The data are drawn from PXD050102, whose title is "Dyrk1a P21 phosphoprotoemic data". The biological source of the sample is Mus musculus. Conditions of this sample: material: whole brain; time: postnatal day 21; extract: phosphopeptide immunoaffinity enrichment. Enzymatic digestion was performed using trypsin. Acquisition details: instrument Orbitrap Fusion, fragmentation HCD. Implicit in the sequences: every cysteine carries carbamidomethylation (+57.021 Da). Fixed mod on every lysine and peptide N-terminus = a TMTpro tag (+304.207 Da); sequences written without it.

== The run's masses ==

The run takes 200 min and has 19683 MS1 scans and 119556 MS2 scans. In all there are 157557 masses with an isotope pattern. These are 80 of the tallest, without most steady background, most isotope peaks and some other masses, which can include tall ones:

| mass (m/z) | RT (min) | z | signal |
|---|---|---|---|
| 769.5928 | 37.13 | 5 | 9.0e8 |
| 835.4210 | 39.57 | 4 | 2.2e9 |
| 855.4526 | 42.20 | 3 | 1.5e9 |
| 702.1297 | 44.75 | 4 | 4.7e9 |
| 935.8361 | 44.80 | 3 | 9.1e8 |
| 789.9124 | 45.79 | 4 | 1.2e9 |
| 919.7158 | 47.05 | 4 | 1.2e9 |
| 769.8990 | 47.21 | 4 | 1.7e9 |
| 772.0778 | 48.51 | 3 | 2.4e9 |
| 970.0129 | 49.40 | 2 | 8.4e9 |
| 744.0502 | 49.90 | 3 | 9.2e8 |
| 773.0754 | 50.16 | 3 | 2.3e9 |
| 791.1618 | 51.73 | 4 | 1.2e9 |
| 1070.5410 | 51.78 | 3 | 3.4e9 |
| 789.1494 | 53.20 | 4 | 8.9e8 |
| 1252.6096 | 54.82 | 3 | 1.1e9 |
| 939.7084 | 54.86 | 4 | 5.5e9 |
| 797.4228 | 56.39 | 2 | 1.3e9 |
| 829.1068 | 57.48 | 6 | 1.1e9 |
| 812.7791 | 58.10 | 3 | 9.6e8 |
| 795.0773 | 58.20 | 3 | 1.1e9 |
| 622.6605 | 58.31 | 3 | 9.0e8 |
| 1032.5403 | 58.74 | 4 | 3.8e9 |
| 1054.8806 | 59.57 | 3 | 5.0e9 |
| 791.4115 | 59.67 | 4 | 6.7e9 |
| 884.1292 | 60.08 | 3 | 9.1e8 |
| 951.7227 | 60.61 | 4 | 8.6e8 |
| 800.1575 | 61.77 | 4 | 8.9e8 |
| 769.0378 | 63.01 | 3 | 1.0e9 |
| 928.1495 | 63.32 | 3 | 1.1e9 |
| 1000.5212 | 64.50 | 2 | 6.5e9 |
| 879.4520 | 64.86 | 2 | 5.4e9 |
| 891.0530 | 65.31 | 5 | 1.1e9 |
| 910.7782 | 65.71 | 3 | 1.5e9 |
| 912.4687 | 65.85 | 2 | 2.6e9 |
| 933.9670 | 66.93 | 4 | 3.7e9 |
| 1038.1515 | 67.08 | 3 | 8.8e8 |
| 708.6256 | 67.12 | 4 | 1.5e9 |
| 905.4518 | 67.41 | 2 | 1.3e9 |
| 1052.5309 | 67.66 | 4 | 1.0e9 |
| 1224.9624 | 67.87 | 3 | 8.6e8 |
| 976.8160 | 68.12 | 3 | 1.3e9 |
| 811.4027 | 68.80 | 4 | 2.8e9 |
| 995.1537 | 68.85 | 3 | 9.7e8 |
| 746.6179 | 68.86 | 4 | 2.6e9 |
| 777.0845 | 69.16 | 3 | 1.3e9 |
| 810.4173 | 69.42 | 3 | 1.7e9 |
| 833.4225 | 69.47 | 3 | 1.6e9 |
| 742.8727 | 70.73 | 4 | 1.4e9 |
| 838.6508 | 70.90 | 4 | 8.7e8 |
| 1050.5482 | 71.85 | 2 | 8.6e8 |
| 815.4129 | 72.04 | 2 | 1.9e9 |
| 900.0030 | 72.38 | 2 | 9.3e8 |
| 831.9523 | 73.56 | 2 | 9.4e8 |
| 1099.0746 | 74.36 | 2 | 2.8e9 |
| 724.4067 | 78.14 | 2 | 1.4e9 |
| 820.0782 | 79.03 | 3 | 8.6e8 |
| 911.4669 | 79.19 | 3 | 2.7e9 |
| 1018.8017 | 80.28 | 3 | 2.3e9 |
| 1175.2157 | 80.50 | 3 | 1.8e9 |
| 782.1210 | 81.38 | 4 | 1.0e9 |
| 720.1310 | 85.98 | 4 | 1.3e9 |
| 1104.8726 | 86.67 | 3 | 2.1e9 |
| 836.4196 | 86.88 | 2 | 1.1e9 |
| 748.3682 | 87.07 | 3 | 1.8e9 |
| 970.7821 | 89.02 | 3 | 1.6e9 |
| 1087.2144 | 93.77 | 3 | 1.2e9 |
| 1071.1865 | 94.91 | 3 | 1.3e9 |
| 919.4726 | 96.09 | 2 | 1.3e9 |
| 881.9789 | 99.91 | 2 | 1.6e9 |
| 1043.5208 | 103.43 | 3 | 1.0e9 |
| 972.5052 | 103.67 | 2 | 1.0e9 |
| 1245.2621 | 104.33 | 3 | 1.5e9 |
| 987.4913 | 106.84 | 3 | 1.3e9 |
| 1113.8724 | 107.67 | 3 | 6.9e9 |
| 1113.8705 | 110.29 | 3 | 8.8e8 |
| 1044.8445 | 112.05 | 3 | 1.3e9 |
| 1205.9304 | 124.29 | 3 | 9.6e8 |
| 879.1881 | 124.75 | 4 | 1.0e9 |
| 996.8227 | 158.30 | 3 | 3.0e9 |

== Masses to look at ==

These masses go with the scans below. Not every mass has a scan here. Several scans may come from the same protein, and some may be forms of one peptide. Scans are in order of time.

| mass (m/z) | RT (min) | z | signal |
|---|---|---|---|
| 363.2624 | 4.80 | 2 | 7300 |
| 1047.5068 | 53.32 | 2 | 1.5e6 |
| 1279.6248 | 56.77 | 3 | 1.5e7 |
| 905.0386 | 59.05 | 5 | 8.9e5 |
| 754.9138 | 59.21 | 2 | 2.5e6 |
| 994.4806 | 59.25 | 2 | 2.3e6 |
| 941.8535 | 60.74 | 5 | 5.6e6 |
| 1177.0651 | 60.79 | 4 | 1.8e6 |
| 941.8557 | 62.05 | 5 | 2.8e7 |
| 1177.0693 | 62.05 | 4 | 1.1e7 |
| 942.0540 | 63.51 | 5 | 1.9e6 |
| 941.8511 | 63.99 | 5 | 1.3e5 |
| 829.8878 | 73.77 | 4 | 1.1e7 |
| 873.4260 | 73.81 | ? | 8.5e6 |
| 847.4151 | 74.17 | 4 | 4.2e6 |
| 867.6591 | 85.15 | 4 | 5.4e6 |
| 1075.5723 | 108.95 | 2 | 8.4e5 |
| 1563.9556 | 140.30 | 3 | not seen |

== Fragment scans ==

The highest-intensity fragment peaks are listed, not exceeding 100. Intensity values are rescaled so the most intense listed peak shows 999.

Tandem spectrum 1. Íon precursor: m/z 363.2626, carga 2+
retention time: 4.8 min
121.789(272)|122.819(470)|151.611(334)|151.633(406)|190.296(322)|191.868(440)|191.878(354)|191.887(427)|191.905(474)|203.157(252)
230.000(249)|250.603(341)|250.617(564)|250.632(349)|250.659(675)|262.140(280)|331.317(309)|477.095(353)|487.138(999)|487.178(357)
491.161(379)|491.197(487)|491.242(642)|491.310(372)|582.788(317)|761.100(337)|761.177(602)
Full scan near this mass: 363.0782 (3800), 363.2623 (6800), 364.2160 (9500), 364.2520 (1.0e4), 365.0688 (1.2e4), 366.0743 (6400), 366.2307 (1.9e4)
Proposed sequence: unidentified

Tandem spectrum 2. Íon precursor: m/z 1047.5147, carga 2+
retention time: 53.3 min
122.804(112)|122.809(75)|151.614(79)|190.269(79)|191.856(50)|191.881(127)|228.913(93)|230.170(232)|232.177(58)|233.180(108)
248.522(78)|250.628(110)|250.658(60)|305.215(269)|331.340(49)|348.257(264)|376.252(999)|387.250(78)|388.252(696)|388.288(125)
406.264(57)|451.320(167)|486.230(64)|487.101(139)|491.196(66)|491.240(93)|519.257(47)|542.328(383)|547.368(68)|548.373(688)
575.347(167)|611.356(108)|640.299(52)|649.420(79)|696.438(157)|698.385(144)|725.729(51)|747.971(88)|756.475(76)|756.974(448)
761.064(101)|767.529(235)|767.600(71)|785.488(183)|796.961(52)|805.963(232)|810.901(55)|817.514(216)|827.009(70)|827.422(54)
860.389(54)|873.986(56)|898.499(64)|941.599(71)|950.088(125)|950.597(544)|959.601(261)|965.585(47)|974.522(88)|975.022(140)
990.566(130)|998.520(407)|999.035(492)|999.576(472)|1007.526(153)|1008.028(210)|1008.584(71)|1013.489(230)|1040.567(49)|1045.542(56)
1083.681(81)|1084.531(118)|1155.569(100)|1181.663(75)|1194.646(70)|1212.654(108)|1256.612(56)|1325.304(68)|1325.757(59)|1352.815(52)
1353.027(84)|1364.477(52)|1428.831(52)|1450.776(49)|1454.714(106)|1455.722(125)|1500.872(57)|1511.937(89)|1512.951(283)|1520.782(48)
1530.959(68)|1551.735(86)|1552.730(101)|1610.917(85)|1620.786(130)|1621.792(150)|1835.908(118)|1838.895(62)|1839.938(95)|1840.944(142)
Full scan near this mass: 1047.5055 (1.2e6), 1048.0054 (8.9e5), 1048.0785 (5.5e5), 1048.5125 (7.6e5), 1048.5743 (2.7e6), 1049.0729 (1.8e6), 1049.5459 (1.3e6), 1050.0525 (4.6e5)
Proposed sequence: APS[Phospho]PTTAAGEESCK (near certain)
Identified fragments: {"305.22": "cleaved tag", "348.26": "a1", "376.25": "b1", "451.32": "y1", "542.33": "b3-H3PO4", "611.36": "y2", "640.30": "b3", "698.39": "y3", "810.90": "y13-H3PO4^2", "827.42": "y4", "998.52": "p-H3PO4^2", "1013.49": "y6", "1040.57": "b9-H3PO4", "1084.53": "y7", "1155.57": "y8", "1256.61": "y9", "1454.71": "y11", "1455.72": "y11 isotope", "1620.79": "y13-H3PO4", "1621.79": "y13-H3PO4 isotope"}

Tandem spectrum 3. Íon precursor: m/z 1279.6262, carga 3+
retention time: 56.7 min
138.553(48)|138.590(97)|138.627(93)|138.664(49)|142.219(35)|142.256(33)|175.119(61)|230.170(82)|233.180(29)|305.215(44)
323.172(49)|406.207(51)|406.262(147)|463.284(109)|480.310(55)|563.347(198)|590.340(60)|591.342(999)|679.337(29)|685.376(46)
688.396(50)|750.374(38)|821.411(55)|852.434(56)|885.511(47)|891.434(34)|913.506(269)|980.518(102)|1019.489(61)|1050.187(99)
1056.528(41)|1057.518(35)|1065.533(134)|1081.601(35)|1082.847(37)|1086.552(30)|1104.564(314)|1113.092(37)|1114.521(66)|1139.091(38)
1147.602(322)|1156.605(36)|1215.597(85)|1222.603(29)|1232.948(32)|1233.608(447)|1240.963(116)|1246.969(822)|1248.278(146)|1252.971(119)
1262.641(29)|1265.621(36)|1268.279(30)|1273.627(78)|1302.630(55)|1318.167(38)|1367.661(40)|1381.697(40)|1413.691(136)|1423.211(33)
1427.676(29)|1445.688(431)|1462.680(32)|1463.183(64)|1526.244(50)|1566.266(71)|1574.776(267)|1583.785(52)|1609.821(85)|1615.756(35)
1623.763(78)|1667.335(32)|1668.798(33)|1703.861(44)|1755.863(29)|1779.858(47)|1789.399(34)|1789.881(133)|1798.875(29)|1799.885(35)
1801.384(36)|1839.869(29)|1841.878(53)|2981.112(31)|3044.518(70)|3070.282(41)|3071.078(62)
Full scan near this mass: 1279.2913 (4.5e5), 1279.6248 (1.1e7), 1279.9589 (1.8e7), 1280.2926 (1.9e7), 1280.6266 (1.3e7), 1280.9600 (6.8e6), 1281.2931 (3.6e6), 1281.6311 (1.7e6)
Proposed sequence: TGQPPQPAQSGQQPPRPPAS[Phospho]PDEPSVAASSVGSSR (near certain)
Identified fragments: {"175.12": "y1", "305.22": "cleaved tag", "323.17": "internal-QPP", "406.21": "y4", "406.26": "b1", "463.28": "b2", "563.35": "a3", "591.34": "b3", "679.34": "y7", "688.40": "b4", "750.37": "y8", "821.41": "y9", "885.51": "a6", "913.51": "b6", "980.52": "b16^2", "1065.53": "y22-H3PO4^2", "1081.60": "b8", "1082.85": "y32^3", "1086.55": "y12-H2O", "1104.56": "y12", "1113.09": "b19^2", "1114.52": "y22^2", "1147.60": "b20-H3PO4^2", "1215.60": "y13-H2O", "1233.61": "y13", "1246.97": "p-H3PO4^3", "1265.62": "y26-H3PO4^2", "1273.63": "p-H2O^3", "1302.63": "b22^2", "1318.17": "b23-H3PO4^2", "1413.69": "y29-H3PO4^2", "1427.68": "y15-H2O", "1445.69": "y15", "1462.68": "y29^2", "1463.18": "y29^2 isotope", "1526.24": "y31-H3PO4^2", "1574.78": "y32-H3PO4^2", "1609.82": "b13", "1623.76": "y32^2", "1667.34": "b31-H3PO4^2", "1779.86": "y19-H3PO4"}

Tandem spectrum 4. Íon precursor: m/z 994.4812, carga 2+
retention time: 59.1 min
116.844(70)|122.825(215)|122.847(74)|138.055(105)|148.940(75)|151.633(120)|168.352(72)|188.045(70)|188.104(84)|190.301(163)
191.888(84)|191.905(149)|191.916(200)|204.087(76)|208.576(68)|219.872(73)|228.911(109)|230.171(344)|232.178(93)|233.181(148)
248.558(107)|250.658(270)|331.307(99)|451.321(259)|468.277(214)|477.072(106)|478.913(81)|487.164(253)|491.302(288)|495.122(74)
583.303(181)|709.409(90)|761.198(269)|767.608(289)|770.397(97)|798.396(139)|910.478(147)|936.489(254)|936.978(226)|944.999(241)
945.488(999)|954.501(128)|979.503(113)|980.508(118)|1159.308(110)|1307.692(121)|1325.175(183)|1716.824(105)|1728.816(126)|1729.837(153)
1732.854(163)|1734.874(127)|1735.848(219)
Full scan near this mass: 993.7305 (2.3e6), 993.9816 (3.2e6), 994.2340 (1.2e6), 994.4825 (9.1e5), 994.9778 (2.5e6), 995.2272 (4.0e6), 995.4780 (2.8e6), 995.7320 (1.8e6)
Proposed sequence: YDSQLS[Phospho]SNEEK (near certain)
Identified fragments: {"451.32": "y1", "468.28": "b1", "583.30": "b2", "709.41": "y3", "770.40": "a4", "798.40": "b4", "910.48": "y5", "945.49": "p-H3PO4^2", "979.50": "y6-H3PO4", "980.51": "b6-H3PO4", "1307.69": "y9-H3PO4"}

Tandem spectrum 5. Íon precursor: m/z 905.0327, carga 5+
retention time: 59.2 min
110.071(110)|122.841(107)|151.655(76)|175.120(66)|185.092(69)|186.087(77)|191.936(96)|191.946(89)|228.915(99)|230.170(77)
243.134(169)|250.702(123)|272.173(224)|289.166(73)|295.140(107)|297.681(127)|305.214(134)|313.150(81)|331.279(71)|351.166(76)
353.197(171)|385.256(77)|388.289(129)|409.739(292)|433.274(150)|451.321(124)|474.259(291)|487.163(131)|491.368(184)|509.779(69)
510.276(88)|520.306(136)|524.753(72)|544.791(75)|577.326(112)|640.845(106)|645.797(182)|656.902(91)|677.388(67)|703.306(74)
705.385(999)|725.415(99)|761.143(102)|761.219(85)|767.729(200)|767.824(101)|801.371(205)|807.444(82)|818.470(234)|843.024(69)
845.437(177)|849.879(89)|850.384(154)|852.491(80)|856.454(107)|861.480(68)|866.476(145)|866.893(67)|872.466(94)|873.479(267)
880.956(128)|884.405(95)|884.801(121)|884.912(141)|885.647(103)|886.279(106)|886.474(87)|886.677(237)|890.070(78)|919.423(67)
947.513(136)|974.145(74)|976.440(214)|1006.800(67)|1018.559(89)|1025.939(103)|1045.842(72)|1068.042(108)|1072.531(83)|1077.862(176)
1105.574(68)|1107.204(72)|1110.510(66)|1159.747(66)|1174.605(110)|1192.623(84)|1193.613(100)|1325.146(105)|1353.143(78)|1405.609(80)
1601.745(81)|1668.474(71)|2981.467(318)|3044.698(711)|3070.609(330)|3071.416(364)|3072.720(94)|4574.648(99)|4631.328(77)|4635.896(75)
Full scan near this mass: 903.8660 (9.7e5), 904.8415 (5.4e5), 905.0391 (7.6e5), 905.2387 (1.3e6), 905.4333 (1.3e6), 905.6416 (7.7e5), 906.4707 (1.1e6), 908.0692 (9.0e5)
Proposed sequence: GASGQLEASSPSQGSVEYKPSPS[Phospho]PVDAGDSDHEGHIPR (very likely)
Identified fragments: {"110.07": "immonium H", "175.12": "y1", "272.17": "y2", "295.14": "internal-PSQ-H2O", "305.21": "cleaved tag", "313.15": "internal-PSQ", "385.26": "y3", "433.27": "b2", "520.31": "b3", "577.33": "b4", "645.80": "y12^2", "677.39": "a5", "703.31": "y13^2", "705.39": "b5", "725.42": "internal-EYK", "801.37": "y15^2", "818.47": "b6", "845.44": "y7", "884.41": "y17-H3PO4^2", "884.91": "y17-H3PO4^2 isotope", "947.51": "b7", "976.44": "y19-H3PO4^2", "1018.56": "b8", "1105.57": "b9", "1110.51": "y28^3", "1174.61": "b10-H2O", "1192.62": "b10", "1405.61": "y13", "1601.75": "y15"}

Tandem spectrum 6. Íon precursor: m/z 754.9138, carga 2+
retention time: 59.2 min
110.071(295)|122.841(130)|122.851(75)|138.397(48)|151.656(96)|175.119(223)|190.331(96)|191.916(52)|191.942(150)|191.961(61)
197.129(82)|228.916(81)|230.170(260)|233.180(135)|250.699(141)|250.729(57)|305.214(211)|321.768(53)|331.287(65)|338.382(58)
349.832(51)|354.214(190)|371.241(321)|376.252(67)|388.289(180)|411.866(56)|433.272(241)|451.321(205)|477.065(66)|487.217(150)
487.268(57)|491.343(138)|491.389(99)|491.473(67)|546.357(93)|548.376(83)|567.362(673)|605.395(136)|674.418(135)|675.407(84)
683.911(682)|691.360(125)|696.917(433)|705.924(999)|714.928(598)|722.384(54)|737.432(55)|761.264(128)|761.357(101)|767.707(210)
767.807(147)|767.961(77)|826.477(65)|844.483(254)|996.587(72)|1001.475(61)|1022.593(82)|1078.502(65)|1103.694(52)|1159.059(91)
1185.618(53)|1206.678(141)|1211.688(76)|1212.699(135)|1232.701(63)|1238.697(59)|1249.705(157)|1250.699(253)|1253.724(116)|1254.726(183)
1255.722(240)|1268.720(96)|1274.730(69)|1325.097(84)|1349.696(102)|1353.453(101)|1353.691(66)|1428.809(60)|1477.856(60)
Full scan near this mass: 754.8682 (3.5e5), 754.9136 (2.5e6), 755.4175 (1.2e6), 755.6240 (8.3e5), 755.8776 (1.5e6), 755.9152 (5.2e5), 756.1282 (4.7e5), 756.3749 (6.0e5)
Proposed sequence: QIQTS[Phospho]PVPVR (very likely); else QIQT[Phospho]SPVPVR (long shot)
These differ only in where the modification sits.
Identified fragments under the best match: {"175.12": "y1", "305.21": "cleaved tag", "354.21": "y3-NH3", "371.24": "y3", "433.27": "b1", "546.36": "b2", "567.36": "y5", "674.42": "b3", "705.92": "p-H3PO4^2", "737.43": "y7-H3PO4", "844.48": "b5-H3PO4"}

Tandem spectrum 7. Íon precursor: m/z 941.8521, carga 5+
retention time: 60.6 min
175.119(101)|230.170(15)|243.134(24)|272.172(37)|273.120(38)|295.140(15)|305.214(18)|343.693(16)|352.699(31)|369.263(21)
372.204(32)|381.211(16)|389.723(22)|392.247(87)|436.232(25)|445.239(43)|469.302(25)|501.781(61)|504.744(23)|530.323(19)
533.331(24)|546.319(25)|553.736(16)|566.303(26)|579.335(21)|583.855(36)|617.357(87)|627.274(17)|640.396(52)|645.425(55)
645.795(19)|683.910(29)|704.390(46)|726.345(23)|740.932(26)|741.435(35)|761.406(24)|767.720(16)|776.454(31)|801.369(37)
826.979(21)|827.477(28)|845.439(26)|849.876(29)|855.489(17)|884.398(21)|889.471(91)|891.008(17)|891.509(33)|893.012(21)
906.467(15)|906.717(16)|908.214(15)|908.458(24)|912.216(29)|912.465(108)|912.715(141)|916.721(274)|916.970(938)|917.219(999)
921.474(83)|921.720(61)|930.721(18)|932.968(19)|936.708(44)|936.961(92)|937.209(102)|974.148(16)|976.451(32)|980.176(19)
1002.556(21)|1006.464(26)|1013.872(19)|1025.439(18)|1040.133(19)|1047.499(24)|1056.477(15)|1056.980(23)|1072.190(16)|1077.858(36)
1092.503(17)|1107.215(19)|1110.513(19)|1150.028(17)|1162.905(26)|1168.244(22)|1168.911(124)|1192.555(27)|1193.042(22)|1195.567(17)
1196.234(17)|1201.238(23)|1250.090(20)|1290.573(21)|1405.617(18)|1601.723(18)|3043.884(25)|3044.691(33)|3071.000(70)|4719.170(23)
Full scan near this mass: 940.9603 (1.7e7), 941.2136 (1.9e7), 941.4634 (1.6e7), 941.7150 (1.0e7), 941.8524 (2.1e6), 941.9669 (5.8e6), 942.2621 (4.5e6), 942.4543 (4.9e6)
Compared with scan 5, this peptide measures about 184.10 Da heavier. The peaks in common include that scan's y1, y2, y7, y12^2, y13, y15, y15^2 and y28^3. Shifted by that mass: that scan's b2 to 617.36 (b4 here), b3 to 704.39 (b5 here), b4 to 761.41 (b6 here), b5 to 889.47 (b7 here), b6 to 1002.56 (b8 here).
Proposed sequence: SPGASGQLEASSPSQGSVEYKPSPS[Phospho]PVDAGDSDHEGHIPR (likely); else SPGASGQLEASSPSQGSVEYKPS[Phospho]PSPVDAGDSDHEGHIPR (long shot)
These differ only in where the modification sits.
Identified fragments under the best match: {"175.12": "y1", "272.17": "y2", "305.21": "cleaved tag", "392.25": "b1", "546.32": "b3", "579.34": "y5", "617.36": "b4", "645.80": "y12^2", "704.39": "b5", "761.41": "b6", "801.37": "y15^2", "845.44": "y7", "884.40": "y17-H3PO4^2", "889.47": "b7", "976.45": "y19-H3PO4^2", "1002.56": "b8", "1006.46": "y25^3", "1025.44": "y19^2", "1047.50": "y9", "1110.51": "y28^3", "1290.57": "y12", "1405.62": "y13", "1601.72": "y15"}

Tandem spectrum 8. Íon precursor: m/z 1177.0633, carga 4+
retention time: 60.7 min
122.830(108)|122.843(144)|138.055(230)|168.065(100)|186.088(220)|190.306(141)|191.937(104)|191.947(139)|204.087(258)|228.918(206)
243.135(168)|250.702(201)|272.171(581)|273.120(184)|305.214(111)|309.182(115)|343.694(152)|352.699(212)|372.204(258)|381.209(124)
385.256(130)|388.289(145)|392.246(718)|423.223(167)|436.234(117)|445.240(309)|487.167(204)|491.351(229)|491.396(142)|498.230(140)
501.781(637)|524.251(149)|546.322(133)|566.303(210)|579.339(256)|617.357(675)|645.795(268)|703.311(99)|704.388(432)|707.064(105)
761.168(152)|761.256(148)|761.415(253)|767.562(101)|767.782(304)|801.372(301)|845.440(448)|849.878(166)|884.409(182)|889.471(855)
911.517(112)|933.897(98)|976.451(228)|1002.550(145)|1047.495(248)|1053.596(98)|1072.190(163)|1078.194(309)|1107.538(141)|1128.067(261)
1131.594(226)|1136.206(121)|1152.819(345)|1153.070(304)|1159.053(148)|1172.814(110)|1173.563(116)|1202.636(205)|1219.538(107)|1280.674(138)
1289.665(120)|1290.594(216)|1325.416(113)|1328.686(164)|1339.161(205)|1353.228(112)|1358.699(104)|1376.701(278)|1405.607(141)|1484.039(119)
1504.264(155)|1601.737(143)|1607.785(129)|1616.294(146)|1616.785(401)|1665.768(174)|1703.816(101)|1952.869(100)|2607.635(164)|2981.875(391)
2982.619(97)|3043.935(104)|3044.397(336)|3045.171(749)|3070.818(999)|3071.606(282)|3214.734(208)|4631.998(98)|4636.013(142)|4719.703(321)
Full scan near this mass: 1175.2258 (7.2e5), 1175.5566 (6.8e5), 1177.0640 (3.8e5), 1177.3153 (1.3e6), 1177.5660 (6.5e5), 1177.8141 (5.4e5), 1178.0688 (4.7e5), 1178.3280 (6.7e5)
Against scan 5, this peptide measures about 184.10 Da heavier. Shared peaks include scan 5's y2, y3, y7, y12^2, y13, y13^2, y15 and y15^2. Moved by the same mass: scan 5's b2 to 617.36 (b4 here), b3 to 704.39 (b5 here), b4 to 761.42 (b6 here), b5 to 889.47 (b7 here), b6 to 1002.55 (b8 here).
Proposed sequence: SPGASGQLEASSPSQGSVEYKPSPS[Phospho]PVDAGDSDHEGHIPR (very likely)
Identified fragments: {"272.17": "y2", "273.12": "internal-SGQ", "305.21": "cleaved tag", "385.26": "y3", "392.25": "b1", "423.22": "y7^2", "498.23": "internal-PGASGQ", "524.25": "y9^2", "546.32": "b3", "579.34": "y5", "617.36": "b4", "645.80": "y12^2", "703.31": "y13^2", "704.39": "b5", "761.42": "b6", "801.37": "y15^2", "845.44": "y7", "884.41": "y17-H3PO4^2", "889.47": "b7", "976.45": "y19-H3PO4^2", "1002.55": "b8", "1047.50": "y9", "1131.59": "b9", "1172.81": "p-NH3^4", "1202.64": "b10", "1219.54": "y11", "1289.67": "b11", "1290.59": "y12", "1328.69": "b21^2", "1358.70": "b12-H2O", "1376.70": "b12", "1405.61": "y13", "1601.74": "y15", "1616.29": "y28-H3PO4^2", "1616.79": "y28-H3PO4^2 isotope"}

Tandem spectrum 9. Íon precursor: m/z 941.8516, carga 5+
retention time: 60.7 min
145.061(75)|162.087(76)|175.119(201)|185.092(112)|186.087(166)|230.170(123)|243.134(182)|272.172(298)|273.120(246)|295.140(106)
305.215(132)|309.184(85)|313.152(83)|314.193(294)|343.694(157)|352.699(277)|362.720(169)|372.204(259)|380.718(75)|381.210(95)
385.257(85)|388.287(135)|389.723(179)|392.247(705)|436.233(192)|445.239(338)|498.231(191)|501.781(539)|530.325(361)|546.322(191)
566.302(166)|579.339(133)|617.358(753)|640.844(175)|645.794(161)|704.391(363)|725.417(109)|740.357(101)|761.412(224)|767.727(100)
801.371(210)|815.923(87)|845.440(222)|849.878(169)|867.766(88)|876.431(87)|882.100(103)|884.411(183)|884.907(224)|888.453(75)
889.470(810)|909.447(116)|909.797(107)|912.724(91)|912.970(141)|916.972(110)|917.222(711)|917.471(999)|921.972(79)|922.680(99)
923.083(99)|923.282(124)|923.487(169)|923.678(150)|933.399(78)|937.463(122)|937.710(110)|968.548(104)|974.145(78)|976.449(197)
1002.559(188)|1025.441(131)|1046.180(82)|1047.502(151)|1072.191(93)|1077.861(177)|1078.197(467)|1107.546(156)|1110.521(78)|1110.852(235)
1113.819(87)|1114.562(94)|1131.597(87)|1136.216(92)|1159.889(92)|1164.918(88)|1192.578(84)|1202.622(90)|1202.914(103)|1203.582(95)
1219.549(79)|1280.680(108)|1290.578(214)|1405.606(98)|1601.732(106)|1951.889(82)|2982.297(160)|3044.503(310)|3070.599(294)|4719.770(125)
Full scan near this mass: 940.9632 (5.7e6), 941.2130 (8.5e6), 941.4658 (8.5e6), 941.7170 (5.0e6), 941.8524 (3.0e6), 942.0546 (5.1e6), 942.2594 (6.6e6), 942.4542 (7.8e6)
The same neutral mass as scan 8, at another charge and at about the same time. Recurring here: that scan's y7, y9, y11, y12, y12^2, y13, y15 and y15^2.
Proposed sequence: SPGASGQLEASSPSQGSVEYKPSPS[Phospho]PVDAGDSDHEGHIPR (near certain)
Identified fragments: {"175.12": "y1", "272.17": "y2", "273.12": "internal-SGQ", "295.14": "internal-PSQ-H2O", "305.22": "cleaved tag", "313.15": "internal-PSQ", "385.26": "y3", "392.25": "b1", "498.23": "internal-PGASGQ", "546.32": "b3", "579.34": "y5", "617.36": "b4", "645.79": "y12^2", "704.39": "b5", "725.42": "internal-EYK", "761.41": "b6", "801.37": "y15^2", "845.44": "y7", "884.41": "y17-H3PO4^2", "884.91": "y17-H3PO4^2 isotope", "889.47": "b7", "933.40": "y17^2", "976.45": "y19-H3PO4^2", "1002.56": "b8", "1025.44": "y19^2", "1047.50": "y9", "1110.52": "y28^3", "1110.85": "y28^3 isotope", "1114.56": "b9-NH3", "1131.60": "b9", "1219.55": "y11", "1290.58": "y12", "1405.61": "y13", "1601.73": "y15", "1951.89": "y19-H3PO4"}

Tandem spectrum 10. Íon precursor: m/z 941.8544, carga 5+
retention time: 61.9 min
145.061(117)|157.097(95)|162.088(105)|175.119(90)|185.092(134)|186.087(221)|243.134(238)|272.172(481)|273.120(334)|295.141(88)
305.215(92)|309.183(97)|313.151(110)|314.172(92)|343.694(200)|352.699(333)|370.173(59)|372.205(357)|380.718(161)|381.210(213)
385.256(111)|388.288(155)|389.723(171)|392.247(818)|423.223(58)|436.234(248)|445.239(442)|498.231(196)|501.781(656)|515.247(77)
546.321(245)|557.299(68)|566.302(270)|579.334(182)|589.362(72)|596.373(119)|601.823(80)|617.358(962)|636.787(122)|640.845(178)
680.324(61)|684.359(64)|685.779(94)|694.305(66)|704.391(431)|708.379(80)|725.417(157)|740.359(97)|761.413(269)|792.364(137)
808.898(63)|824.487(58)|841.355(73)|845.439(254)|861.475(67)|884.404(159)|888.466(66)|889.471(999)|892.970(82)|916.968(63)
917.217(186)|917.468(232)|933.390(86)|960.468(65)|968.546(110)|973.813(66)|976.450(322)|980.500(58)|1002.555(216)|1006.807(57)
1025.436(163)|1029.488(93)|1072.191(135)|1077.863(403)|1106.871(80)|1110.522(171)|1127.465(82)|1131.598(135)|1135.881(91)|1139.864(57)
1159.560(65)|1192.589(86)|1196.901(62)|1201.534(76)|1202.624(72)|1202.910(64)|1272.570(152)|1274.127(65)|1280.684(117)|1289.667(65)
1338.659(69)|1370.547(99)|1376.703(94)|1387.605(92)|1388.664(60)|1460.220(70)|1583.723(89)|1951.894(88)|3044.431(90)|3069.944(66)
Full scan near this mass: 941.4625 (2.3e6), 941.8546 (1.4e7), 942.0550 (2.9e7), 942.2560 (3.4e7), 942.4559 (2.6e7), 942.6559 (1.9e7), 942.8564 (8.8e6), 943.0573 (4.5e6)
The same neutral mass as scan 8, in a different charge state. A modification may sit on another residue here, which would move the fragments between the two sites. Shared peaks include scan 8's b10, b11, b12, y2, y3, y5, y7 and y7^2.
Proposed sequence: SPGASGQLEASSPSQGSVEYKPSPSPVDAGDS[Phospho]DHEGHIPR (near certain)
Identified fragments: {"145.06": "internal-SG", "157.10": "internal-SP-CO", "175.12": "y1", "185.09": "internal-SP", "186.09": "internal-GQ", "243.13": "internal-LE", "272.17": "y2", "273.12": "internal-SGQ", "295.14": "internal-PSQ-H2O", "305.22": "cleaved tag", "313.15": "internal-PSQ", "314.17": "internal-LEA", "370.17": "internal-PSQG", "385.26": "y3", "392.25": "b1", "423.22": "y7^2", "498.23": "internal-PGASGQ", "515.25": "y9-H3PO4^2", "546.32": "b3", "579.33": "y5", "589.36": "a4", "596.37": "internal-YK", "617.36": "b4", "636.79": "y12-H3PO4^2", "685.78": "y12^2", "694.31": "y13-H3PO4^2", "704.39": "b5", "708.38": "y6", "725.42": "internal-EYK", "761.41": "b6", "792.36": "y15-H3PO4^2", "824.49": "internal-VEYK", "841.36": "y15^2", "845.44": "y7", "861.48": "a7", "884.40": "y17-H3PO4^2", "889.47": "b7", "933.39": "y17^2", "960.47": "y8", "976.45": "y19-H3PO4^2", "1002.56": "b8", "1025.44": "y19^2", "1029.49": "y9-H3PO4", "1110.52": "y28^3", "1127.47": "y9", "1131.60": "b9", "1201.53": "y11-H3PO4", "1202.62": "b10", "1272.57": "y12-H3PO4", "1274.13": "y21-H3PO4^2", "1289.67": "b11", "1338.66": "y22-H3PO4^2", "1370.55": "y12", "1376.70": "b12", "1387.61": "y13-H3PO4", "1460.22": "y25-H3PO4^2", "1583.72": "y15-H3PO4", "1951.89": "y19-H3PO4"}

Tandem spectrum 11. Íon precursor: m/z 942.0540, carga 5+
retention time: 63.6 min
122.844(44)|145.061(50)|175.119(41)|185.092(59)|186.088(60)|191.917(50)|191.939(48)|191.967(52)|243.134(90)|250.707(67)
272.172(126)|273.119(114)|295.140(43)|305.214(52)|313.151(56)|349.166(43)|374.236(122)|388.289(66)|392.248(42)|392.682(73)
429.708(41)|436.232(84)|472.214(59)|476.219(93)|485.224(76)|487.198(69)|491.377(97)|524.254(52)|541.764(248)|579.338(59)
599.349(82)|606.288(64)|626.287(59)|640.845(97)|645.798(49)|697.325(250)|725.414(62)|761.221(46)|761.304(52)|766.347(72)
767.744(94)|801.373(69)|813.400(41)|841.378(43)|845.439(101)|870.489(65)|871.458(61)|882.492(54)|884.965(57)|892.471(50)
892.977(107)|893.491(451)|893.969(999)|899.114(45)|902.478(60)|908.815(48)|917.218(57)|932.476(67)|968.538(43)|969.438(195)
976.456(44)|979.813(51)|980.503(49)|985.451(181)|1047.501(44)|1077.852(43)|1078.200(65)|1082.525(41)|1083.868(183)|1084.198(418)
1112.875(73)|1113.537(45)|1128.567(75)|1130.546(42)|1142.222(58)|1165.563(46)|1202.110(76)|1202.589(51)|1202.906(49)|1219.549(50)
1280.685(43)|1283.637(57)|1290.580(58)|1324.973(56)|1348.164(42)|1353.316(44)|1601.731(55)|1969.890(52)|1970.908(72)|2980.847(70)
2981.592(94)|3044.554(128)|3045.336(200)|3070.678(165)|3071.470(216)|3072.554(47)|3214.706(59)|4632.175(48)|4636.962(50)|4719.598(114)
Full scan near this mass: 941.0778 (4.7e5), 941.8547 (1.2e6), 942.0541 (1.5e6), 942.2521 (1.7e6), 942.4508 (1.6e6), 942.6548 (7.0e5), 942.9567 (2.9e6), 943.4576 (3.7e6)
Proposed sequence: S[Phospho]PGASGQLEASSPSQGSVEYKPSPSPVDAGDSDHEGHIPR with an M+1 precursor (very likely)
Identified fragments: {"175.12": "y1", "272.17": "y2", "273.12": "internal-SGQ", "295.14": "internal-PSQ-H2O", "305.21": "cleaved tag", "313.15": "internal-PSQ", "472.21": "b1", "524.25": "y9^2", "579.34": "y5", "599.35": "b4-H3PO4", "626.29": "b3", "645.80": "y12^2", "697.33": "b4", "725.41": "internal-EYK", "766.35": "b5-H2O", "801.37": "y15^2", "841.38": "b6", "845.44": "y7", "871.46": "b7-H3PO4", "969.44": "b7", "976.46": "y19-H2O^2", "979.81": "y25^3", "985.45": "y19^2", "1047.50": "y9", "1082.53": "b8", "1083.87": "y28^3", "1084.20": "y28^3 isotope", "1112.88": "y29^3", "1165.56": "y31^3", "1219.55": "y11", "1290.58": "y12", "1601.73": "y15", "1969.89": "y19", "1970.91": "y19 isotope"}

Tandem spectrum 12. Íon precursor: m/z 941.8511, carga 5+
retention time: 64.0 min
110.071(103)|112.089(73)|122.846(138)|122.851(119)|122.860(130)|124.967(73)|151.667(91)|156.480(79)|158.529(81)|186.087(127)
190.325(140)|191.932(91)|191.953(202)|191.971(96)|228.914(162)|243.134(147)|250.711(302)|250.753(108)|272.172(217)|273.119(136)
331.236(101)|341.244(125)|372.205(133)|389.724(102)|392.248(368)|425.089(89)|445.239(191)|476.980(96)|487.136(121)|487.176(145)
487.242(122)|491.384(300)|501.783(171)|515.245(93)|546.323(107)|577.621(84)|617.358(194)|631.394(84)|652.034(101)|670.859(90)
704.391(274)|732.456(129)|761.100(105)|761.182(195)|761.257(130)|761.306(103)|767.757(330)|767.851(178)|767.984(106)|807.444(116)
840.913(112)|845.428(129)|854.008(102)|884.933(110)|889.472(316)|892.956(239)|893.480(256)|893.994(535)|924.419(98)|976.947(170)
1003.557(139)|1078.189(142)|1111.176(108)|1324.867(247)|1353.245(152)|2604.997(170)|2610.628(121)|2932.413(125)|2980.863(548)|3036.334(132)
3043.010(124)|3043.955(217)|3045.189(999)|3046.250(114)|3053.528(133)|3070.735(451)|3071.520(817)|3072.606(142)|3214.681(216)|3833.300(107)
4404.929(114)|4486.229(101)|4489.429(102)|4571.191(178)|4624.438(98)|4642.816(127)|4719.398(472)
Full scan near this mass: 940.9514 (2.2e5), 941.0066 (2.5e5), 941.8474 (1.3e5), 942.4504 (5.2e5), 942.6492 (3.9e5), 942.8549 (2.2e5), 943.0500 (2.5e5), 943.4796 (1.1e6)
Proposed sequence: SPGASGQLEASSPSQGSVEYKPSPSPVDAGDS[Phospho]DHEGHIPR (long shot); else SPGASGQLEASSPSQGSVEY[Phospho]KPSPSPVDAGDSDHEGHIPR (long shot); else SPGASGQLEASS[Phospho]PSQGSVEYKPSPSPVDAGDSDHEGHIPR (long shot)
These differ only in where the modification sits.
Identified fragments under the best match: {"110.07": "immonium H", "272.17": "y2", "392.25": "b1", "515.25": "y9-H3PO4^2", "546.32": "b3", "617.36": "b4", "704.39": "b5", "889.47": "b7"}

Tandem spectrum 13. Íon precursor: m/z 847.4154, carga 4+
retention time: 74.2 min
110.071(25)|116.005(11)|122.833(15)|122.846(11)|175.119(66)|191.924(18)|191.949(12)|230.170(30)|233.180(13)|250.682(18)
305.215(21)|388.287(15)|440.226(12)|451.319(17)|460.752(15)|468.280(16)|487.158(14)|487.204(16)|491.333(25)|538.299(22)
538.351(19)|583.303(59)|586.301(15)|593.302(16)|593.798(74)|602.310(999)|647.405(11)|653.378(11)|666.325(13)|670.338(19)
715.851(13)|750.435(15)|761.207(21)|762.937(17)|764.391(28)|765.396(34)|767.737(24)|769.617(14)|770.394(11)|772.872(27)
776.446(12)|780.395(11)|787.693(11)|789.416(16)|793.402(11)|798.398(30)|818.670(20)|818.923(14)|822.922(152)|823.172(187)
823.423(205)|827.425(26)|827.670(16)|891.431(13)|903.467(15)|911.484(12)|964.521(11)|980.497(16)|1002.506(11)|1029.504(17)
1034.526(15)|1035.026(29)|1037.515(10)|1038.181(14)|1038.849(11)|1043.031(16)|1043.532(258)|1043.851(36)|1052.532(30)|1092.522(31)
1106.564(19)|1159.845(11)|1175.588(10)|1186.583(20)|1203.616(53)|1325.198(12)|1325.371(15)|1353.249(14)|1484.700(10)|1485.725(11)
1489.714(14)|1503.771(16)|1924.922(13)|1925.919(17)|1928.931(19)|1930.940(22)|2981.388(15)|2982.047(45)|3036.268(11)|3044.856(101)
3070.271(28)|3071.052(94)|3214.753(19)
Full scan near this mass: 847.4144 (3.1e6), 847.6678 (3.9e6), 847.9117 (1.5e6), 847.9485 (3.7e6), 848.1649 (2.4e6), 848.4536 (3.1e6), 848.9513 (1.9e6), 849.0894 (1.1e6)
Compared with scan 4, the neutral mass is about 1398.68 Da heavier. Recurring here: scan 4's b1, b2 and b4.
Proposed sequence: YDSQLS[Phospho]SNEEKVDPGERPESYLR (likely); else YDSQLSS[Phospho]NEEKVDPGERPESYLR (long shot)
These differ only in where the modification sits.
Identified fragments under the best match: {"175.12": "y1", "305.22": "cleaved tag", "440.23": "y11^3", "460.75": "y7^2", "468.28": "b1", "538.30": "y4", "583.30": "b2", "593.30": "y10-H2O^2", "593.80": "y10-NH3^2", "602.31": "y10^2", "647.41": "internal-KVD", "666.33": "internal-PGERPE", "670.34": "b3", "764.39": "y6", "770.39": "y17^3", "776.45": "internal-EKVD", "780.40": "b4-H2O", "798.40": "b4", "822.92": "p-H3PO4^4", "823.17": "p-H3PO4^4 isotope", "823.42": "p-H3PO4^4 2nd isotope", "903.47": "y7-NH3", "911.48": "b5", "980.50": "b6-H3PO4", "1043.53": "b13-H3PO4^2", "1092.52": "b13^2", "1106.56": "y9", "1186.58": "y10-NH3", "1203.62": "y10"}

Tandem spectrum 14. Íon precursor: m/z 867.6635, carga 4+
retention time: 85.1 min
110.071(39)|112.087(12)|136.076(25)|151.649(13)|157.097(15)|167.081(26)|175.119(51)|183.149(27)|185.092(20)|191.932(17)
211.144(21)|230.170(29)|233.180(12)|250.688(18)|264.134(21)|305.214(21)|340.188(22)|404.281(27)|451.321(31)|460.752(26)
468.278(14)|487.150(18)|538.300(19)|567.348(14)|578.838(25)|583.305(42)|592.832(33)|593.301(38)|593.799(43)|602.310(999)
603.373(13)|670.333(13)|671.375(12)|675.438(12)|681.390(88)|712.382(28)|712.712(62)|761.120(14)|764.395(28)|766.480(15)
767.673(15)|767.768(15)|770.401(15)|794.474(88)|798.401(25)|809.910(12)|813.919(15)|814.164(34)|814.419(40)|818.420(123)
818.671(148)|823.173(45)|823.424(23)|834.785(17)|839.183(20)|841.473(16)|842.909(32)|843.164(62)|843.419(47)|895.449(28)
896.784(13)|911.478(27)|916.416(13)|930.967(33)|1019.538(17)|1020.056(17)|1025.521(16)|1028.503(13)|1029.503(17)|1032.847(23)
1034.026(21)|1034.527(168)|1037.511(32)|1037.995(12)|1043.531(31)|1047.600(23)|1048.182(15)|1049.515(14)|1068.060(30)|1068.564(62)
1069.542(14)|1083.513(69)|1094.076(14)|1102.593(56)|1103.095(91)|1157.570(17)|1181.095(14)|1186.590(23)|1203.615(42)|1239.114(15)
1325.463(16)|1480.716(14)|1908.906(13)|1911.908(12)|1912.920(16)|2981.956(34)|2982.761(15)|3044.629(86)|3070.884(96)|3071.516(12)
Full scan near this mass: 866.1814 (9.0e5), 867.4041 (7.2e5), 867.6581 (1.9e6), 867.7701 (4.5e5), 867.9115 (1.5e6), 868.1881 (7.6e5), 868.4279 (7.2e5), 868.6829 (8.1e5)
Proposed sequence: YDSQLS[Phospho]S[Phospho]NEEKVDPGERPESYLR with an M+1 precursor (very likely)
Identified fragments: {"112.09": "immonium R-NH3", "136.08": "immonium Y", "175.12": "y1", "305.21": "cleaved tag", "460.75": "y7^2", "468.28": "b1", "538.30": "y4", "583.31": "b2", "593.30": "y10-H2O^2", "593.80": "y10-NH3^2", "602.31": "y10^2", "670.33": "b3", "764.40": "y6", "770.40": "a4", "798.40": "b4", "842.91": "p-H3PO4^4", "843.16": "p-H3PO4^4 isotope", "843.42": "p-H3PO4^4 2nd isotope", "911.48": "b5", "1083.51": "b13-H3PO4^2", "1186.59": "y10-NH3", "1203.62": "y10"}

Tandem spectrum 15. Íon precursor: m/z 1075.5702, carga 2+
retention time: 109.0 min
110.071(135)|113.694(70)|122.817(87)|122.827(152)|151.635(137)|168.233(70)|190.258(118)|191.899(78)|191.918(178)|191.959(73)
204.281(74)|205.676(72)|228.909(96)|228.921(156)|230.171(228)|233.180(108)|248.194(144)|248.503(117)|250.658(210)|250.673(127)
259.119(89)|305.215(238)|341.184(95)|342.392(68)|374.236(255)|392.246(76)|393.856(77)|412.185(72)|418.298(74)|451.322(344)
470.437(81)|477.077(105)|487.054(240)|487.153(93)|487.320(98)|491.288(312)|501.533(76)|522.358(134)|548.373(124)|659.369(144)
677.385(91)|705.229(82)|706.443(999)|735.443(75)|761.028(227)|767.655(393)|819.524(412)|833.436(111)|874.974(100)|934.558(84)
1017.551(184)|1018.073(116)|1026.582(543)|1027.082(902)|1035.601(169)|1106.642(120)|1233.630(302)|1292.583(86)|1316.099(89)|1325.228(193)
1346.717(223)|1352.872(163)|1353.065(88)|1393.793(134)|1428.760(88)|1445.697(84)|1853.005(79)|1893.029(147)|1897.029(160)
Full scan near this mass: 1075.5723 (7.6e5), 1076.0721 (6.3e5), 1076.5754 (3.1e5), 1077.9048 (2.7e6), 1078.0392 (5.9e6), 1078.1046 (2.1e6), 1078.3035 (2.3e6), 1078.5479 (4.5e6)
Proposed sequence: S[Phospho]LGDSSLATDLPSAK (likely); else SLGDS[Phospho]SLATDLPSAK (long shot)
These differ only in where the modification sits.
Identified fragments under the best match: {"305.22": "cleaved tag", "451.32": "y1", "487.32": "b2-H3PO4", "522.36": "y2", "659.37": "b4-H3PO4", "706.44": "y4", "819.52": "y5", "833.44": "b6-H3PO4", "934.56": "y6", "1017.55": "b8-H3PO4", "1026.58": "p-H3PO4^2", "1027.08": "p-H3PO4^2 isotope", "1035.60": "y7", "1106.64": "y8", "1233.63": "b10-H3PO4", "1346.72": "b11-H3PO4", "1393.79": "y11"}

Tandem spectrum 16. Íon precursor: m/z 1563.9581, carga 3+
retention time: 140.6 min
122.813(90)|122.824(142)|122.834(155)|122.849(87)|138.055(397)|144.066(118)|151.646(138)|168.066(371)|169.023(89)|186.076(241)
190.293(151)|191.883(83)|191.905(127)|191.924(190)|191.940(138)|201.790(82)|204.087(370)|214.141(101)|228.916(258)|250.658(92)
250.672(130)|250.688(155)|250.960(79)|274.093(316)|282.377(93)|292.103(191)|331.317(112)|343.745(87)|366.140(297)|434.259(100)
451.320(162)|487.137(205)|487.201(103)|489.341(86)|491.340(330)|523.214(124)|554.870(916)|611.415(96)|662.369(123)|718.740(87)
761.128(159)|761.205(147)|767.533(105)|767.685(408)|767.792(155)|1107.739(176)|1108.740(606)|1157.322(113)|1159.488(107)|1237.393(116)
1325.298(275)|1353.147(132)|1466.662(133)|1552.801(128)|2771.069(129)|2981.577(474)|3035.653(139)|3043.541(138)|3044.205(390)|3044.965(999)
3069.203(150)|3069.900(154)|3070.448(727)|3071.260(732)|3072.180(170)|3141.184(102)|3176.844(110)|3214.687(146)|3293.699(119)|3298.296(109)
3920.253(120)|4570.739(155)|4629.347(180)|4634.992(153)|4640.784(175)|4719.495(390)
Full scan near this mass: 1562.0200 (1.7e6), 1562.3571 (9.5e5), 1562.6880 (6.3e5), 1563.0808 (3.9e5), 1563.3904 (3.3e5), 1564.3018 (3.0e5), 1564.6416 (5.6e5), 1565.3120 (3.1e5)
Proposed sequence: not identified

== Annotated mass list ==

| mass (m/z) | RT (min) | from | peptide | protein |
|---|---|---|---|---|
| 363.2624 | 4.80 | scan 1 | unassigned | - |
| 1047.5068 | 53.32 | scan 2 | APS[Phospho]PTTAAGEESCK | Mtcl2 |
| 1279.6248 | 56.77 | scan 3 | TGQPPQPAQSGQQPPRPPAS[Phospho]PDEPSVAASSVGSSR | Mtcl2 |
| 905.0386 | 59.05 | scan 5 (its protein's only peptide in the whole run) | GASGQLEASSPSQGSVEYKPSPS[Phospho]PVDAGDSDHEGHIPR | Kndc1 (rests on one peptide) |
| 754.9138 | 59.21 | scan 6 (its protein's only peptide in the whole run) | QIQTS[Phospho]PVPVR (site uncertain) | Lats2 (rests on one peptide) |
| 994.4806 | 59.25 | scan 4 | YDSQLS[Phospho]SNEEK | Slc39a6 |
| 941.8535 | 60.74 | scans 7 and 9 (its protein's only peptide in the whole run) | SPGASGQLEASSPSQGSVEYKPSPS[Phospho]PVDAGDSDHEGHIPR | Kndc1 (rests on one peptide) |
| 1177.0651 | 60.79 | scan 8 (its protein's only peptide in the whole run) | SPGASGQLEASSPSQGSVEYKPSPS[Phospho]PVDAGDSDHEGHIPR | Kndc1 (rests on one peptide) |
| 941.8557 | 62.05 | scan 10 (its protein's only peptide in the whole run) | SPGASGQLEASSPSQGSVEYKPSPSPVDAGDS[Phospho]DHEGHIPR | Kndc1 (rests on one peptide) |
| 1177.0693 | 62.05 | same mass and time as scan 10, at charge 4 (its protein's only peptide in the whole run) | SPGASGQLEASSPSQGSVEYKPSPSPVDAGDS[Phospho]DHEGHIPR | Kndc1 (rests on one peptide) |
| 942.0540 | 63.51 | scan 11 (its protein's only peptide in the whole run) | S[Phospho]PGASGQLEASSPSQGSVEYKPSPSPVDAGDSDHEGHIPR with an M+1 precursor | Kndc1 (rests on one peptide) |
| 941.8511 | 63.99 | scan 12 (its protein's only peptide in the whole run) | SPGASGQLEASSPSQGSVEYKPSPSPVDAGDS[Phospho]DHEGHIPR (only a guess) | Kndc1, if the peptide is right (rests on one peptide) |
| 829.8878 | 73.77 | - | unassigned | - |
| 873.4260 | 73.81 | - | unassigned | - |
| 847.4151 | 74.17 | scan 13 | YDSQLS[Phospho]SNEEKVDPGERPESYLR (site uncertain) | Slc39a6 |
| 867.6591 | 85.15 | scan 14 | YDSQLS[Phospho]S[Phospho]NEEKVDPGERPESYLR with an M+1 precursor | Slc39a6 |
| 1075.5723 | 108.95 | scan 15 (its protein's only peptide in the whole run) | S[Phospho]LGDSSLATDLPSAK (site uncertain) | Ank2 (or a close relative) (rests on one peptide) |
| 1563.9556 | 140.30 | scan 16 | unassigned | - |

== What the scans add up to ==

- Scans 2 and 3: 2 peptides of Microtubule cross-linking factor 2 (Mtcl2, E1U8D0). These scans cover residues 154-188 and 1534-1547 of its 1654 residues.
- Scans 4, 13 and 14: 2 peptides of Zinc transporter ZIP6 (Slc39a6, Q8C145). These scans cover residues 483-505 of its 765 residues.
- Scans 5, 7, 8, 9, 10 and 11: 2 peptides of Kinase non-catalytic C-lobe domain-containing protein 1 (Kndc1, Q0KK55). These scans cover residues 396-435 of its 1742 residues. Scan 12 may belong here too.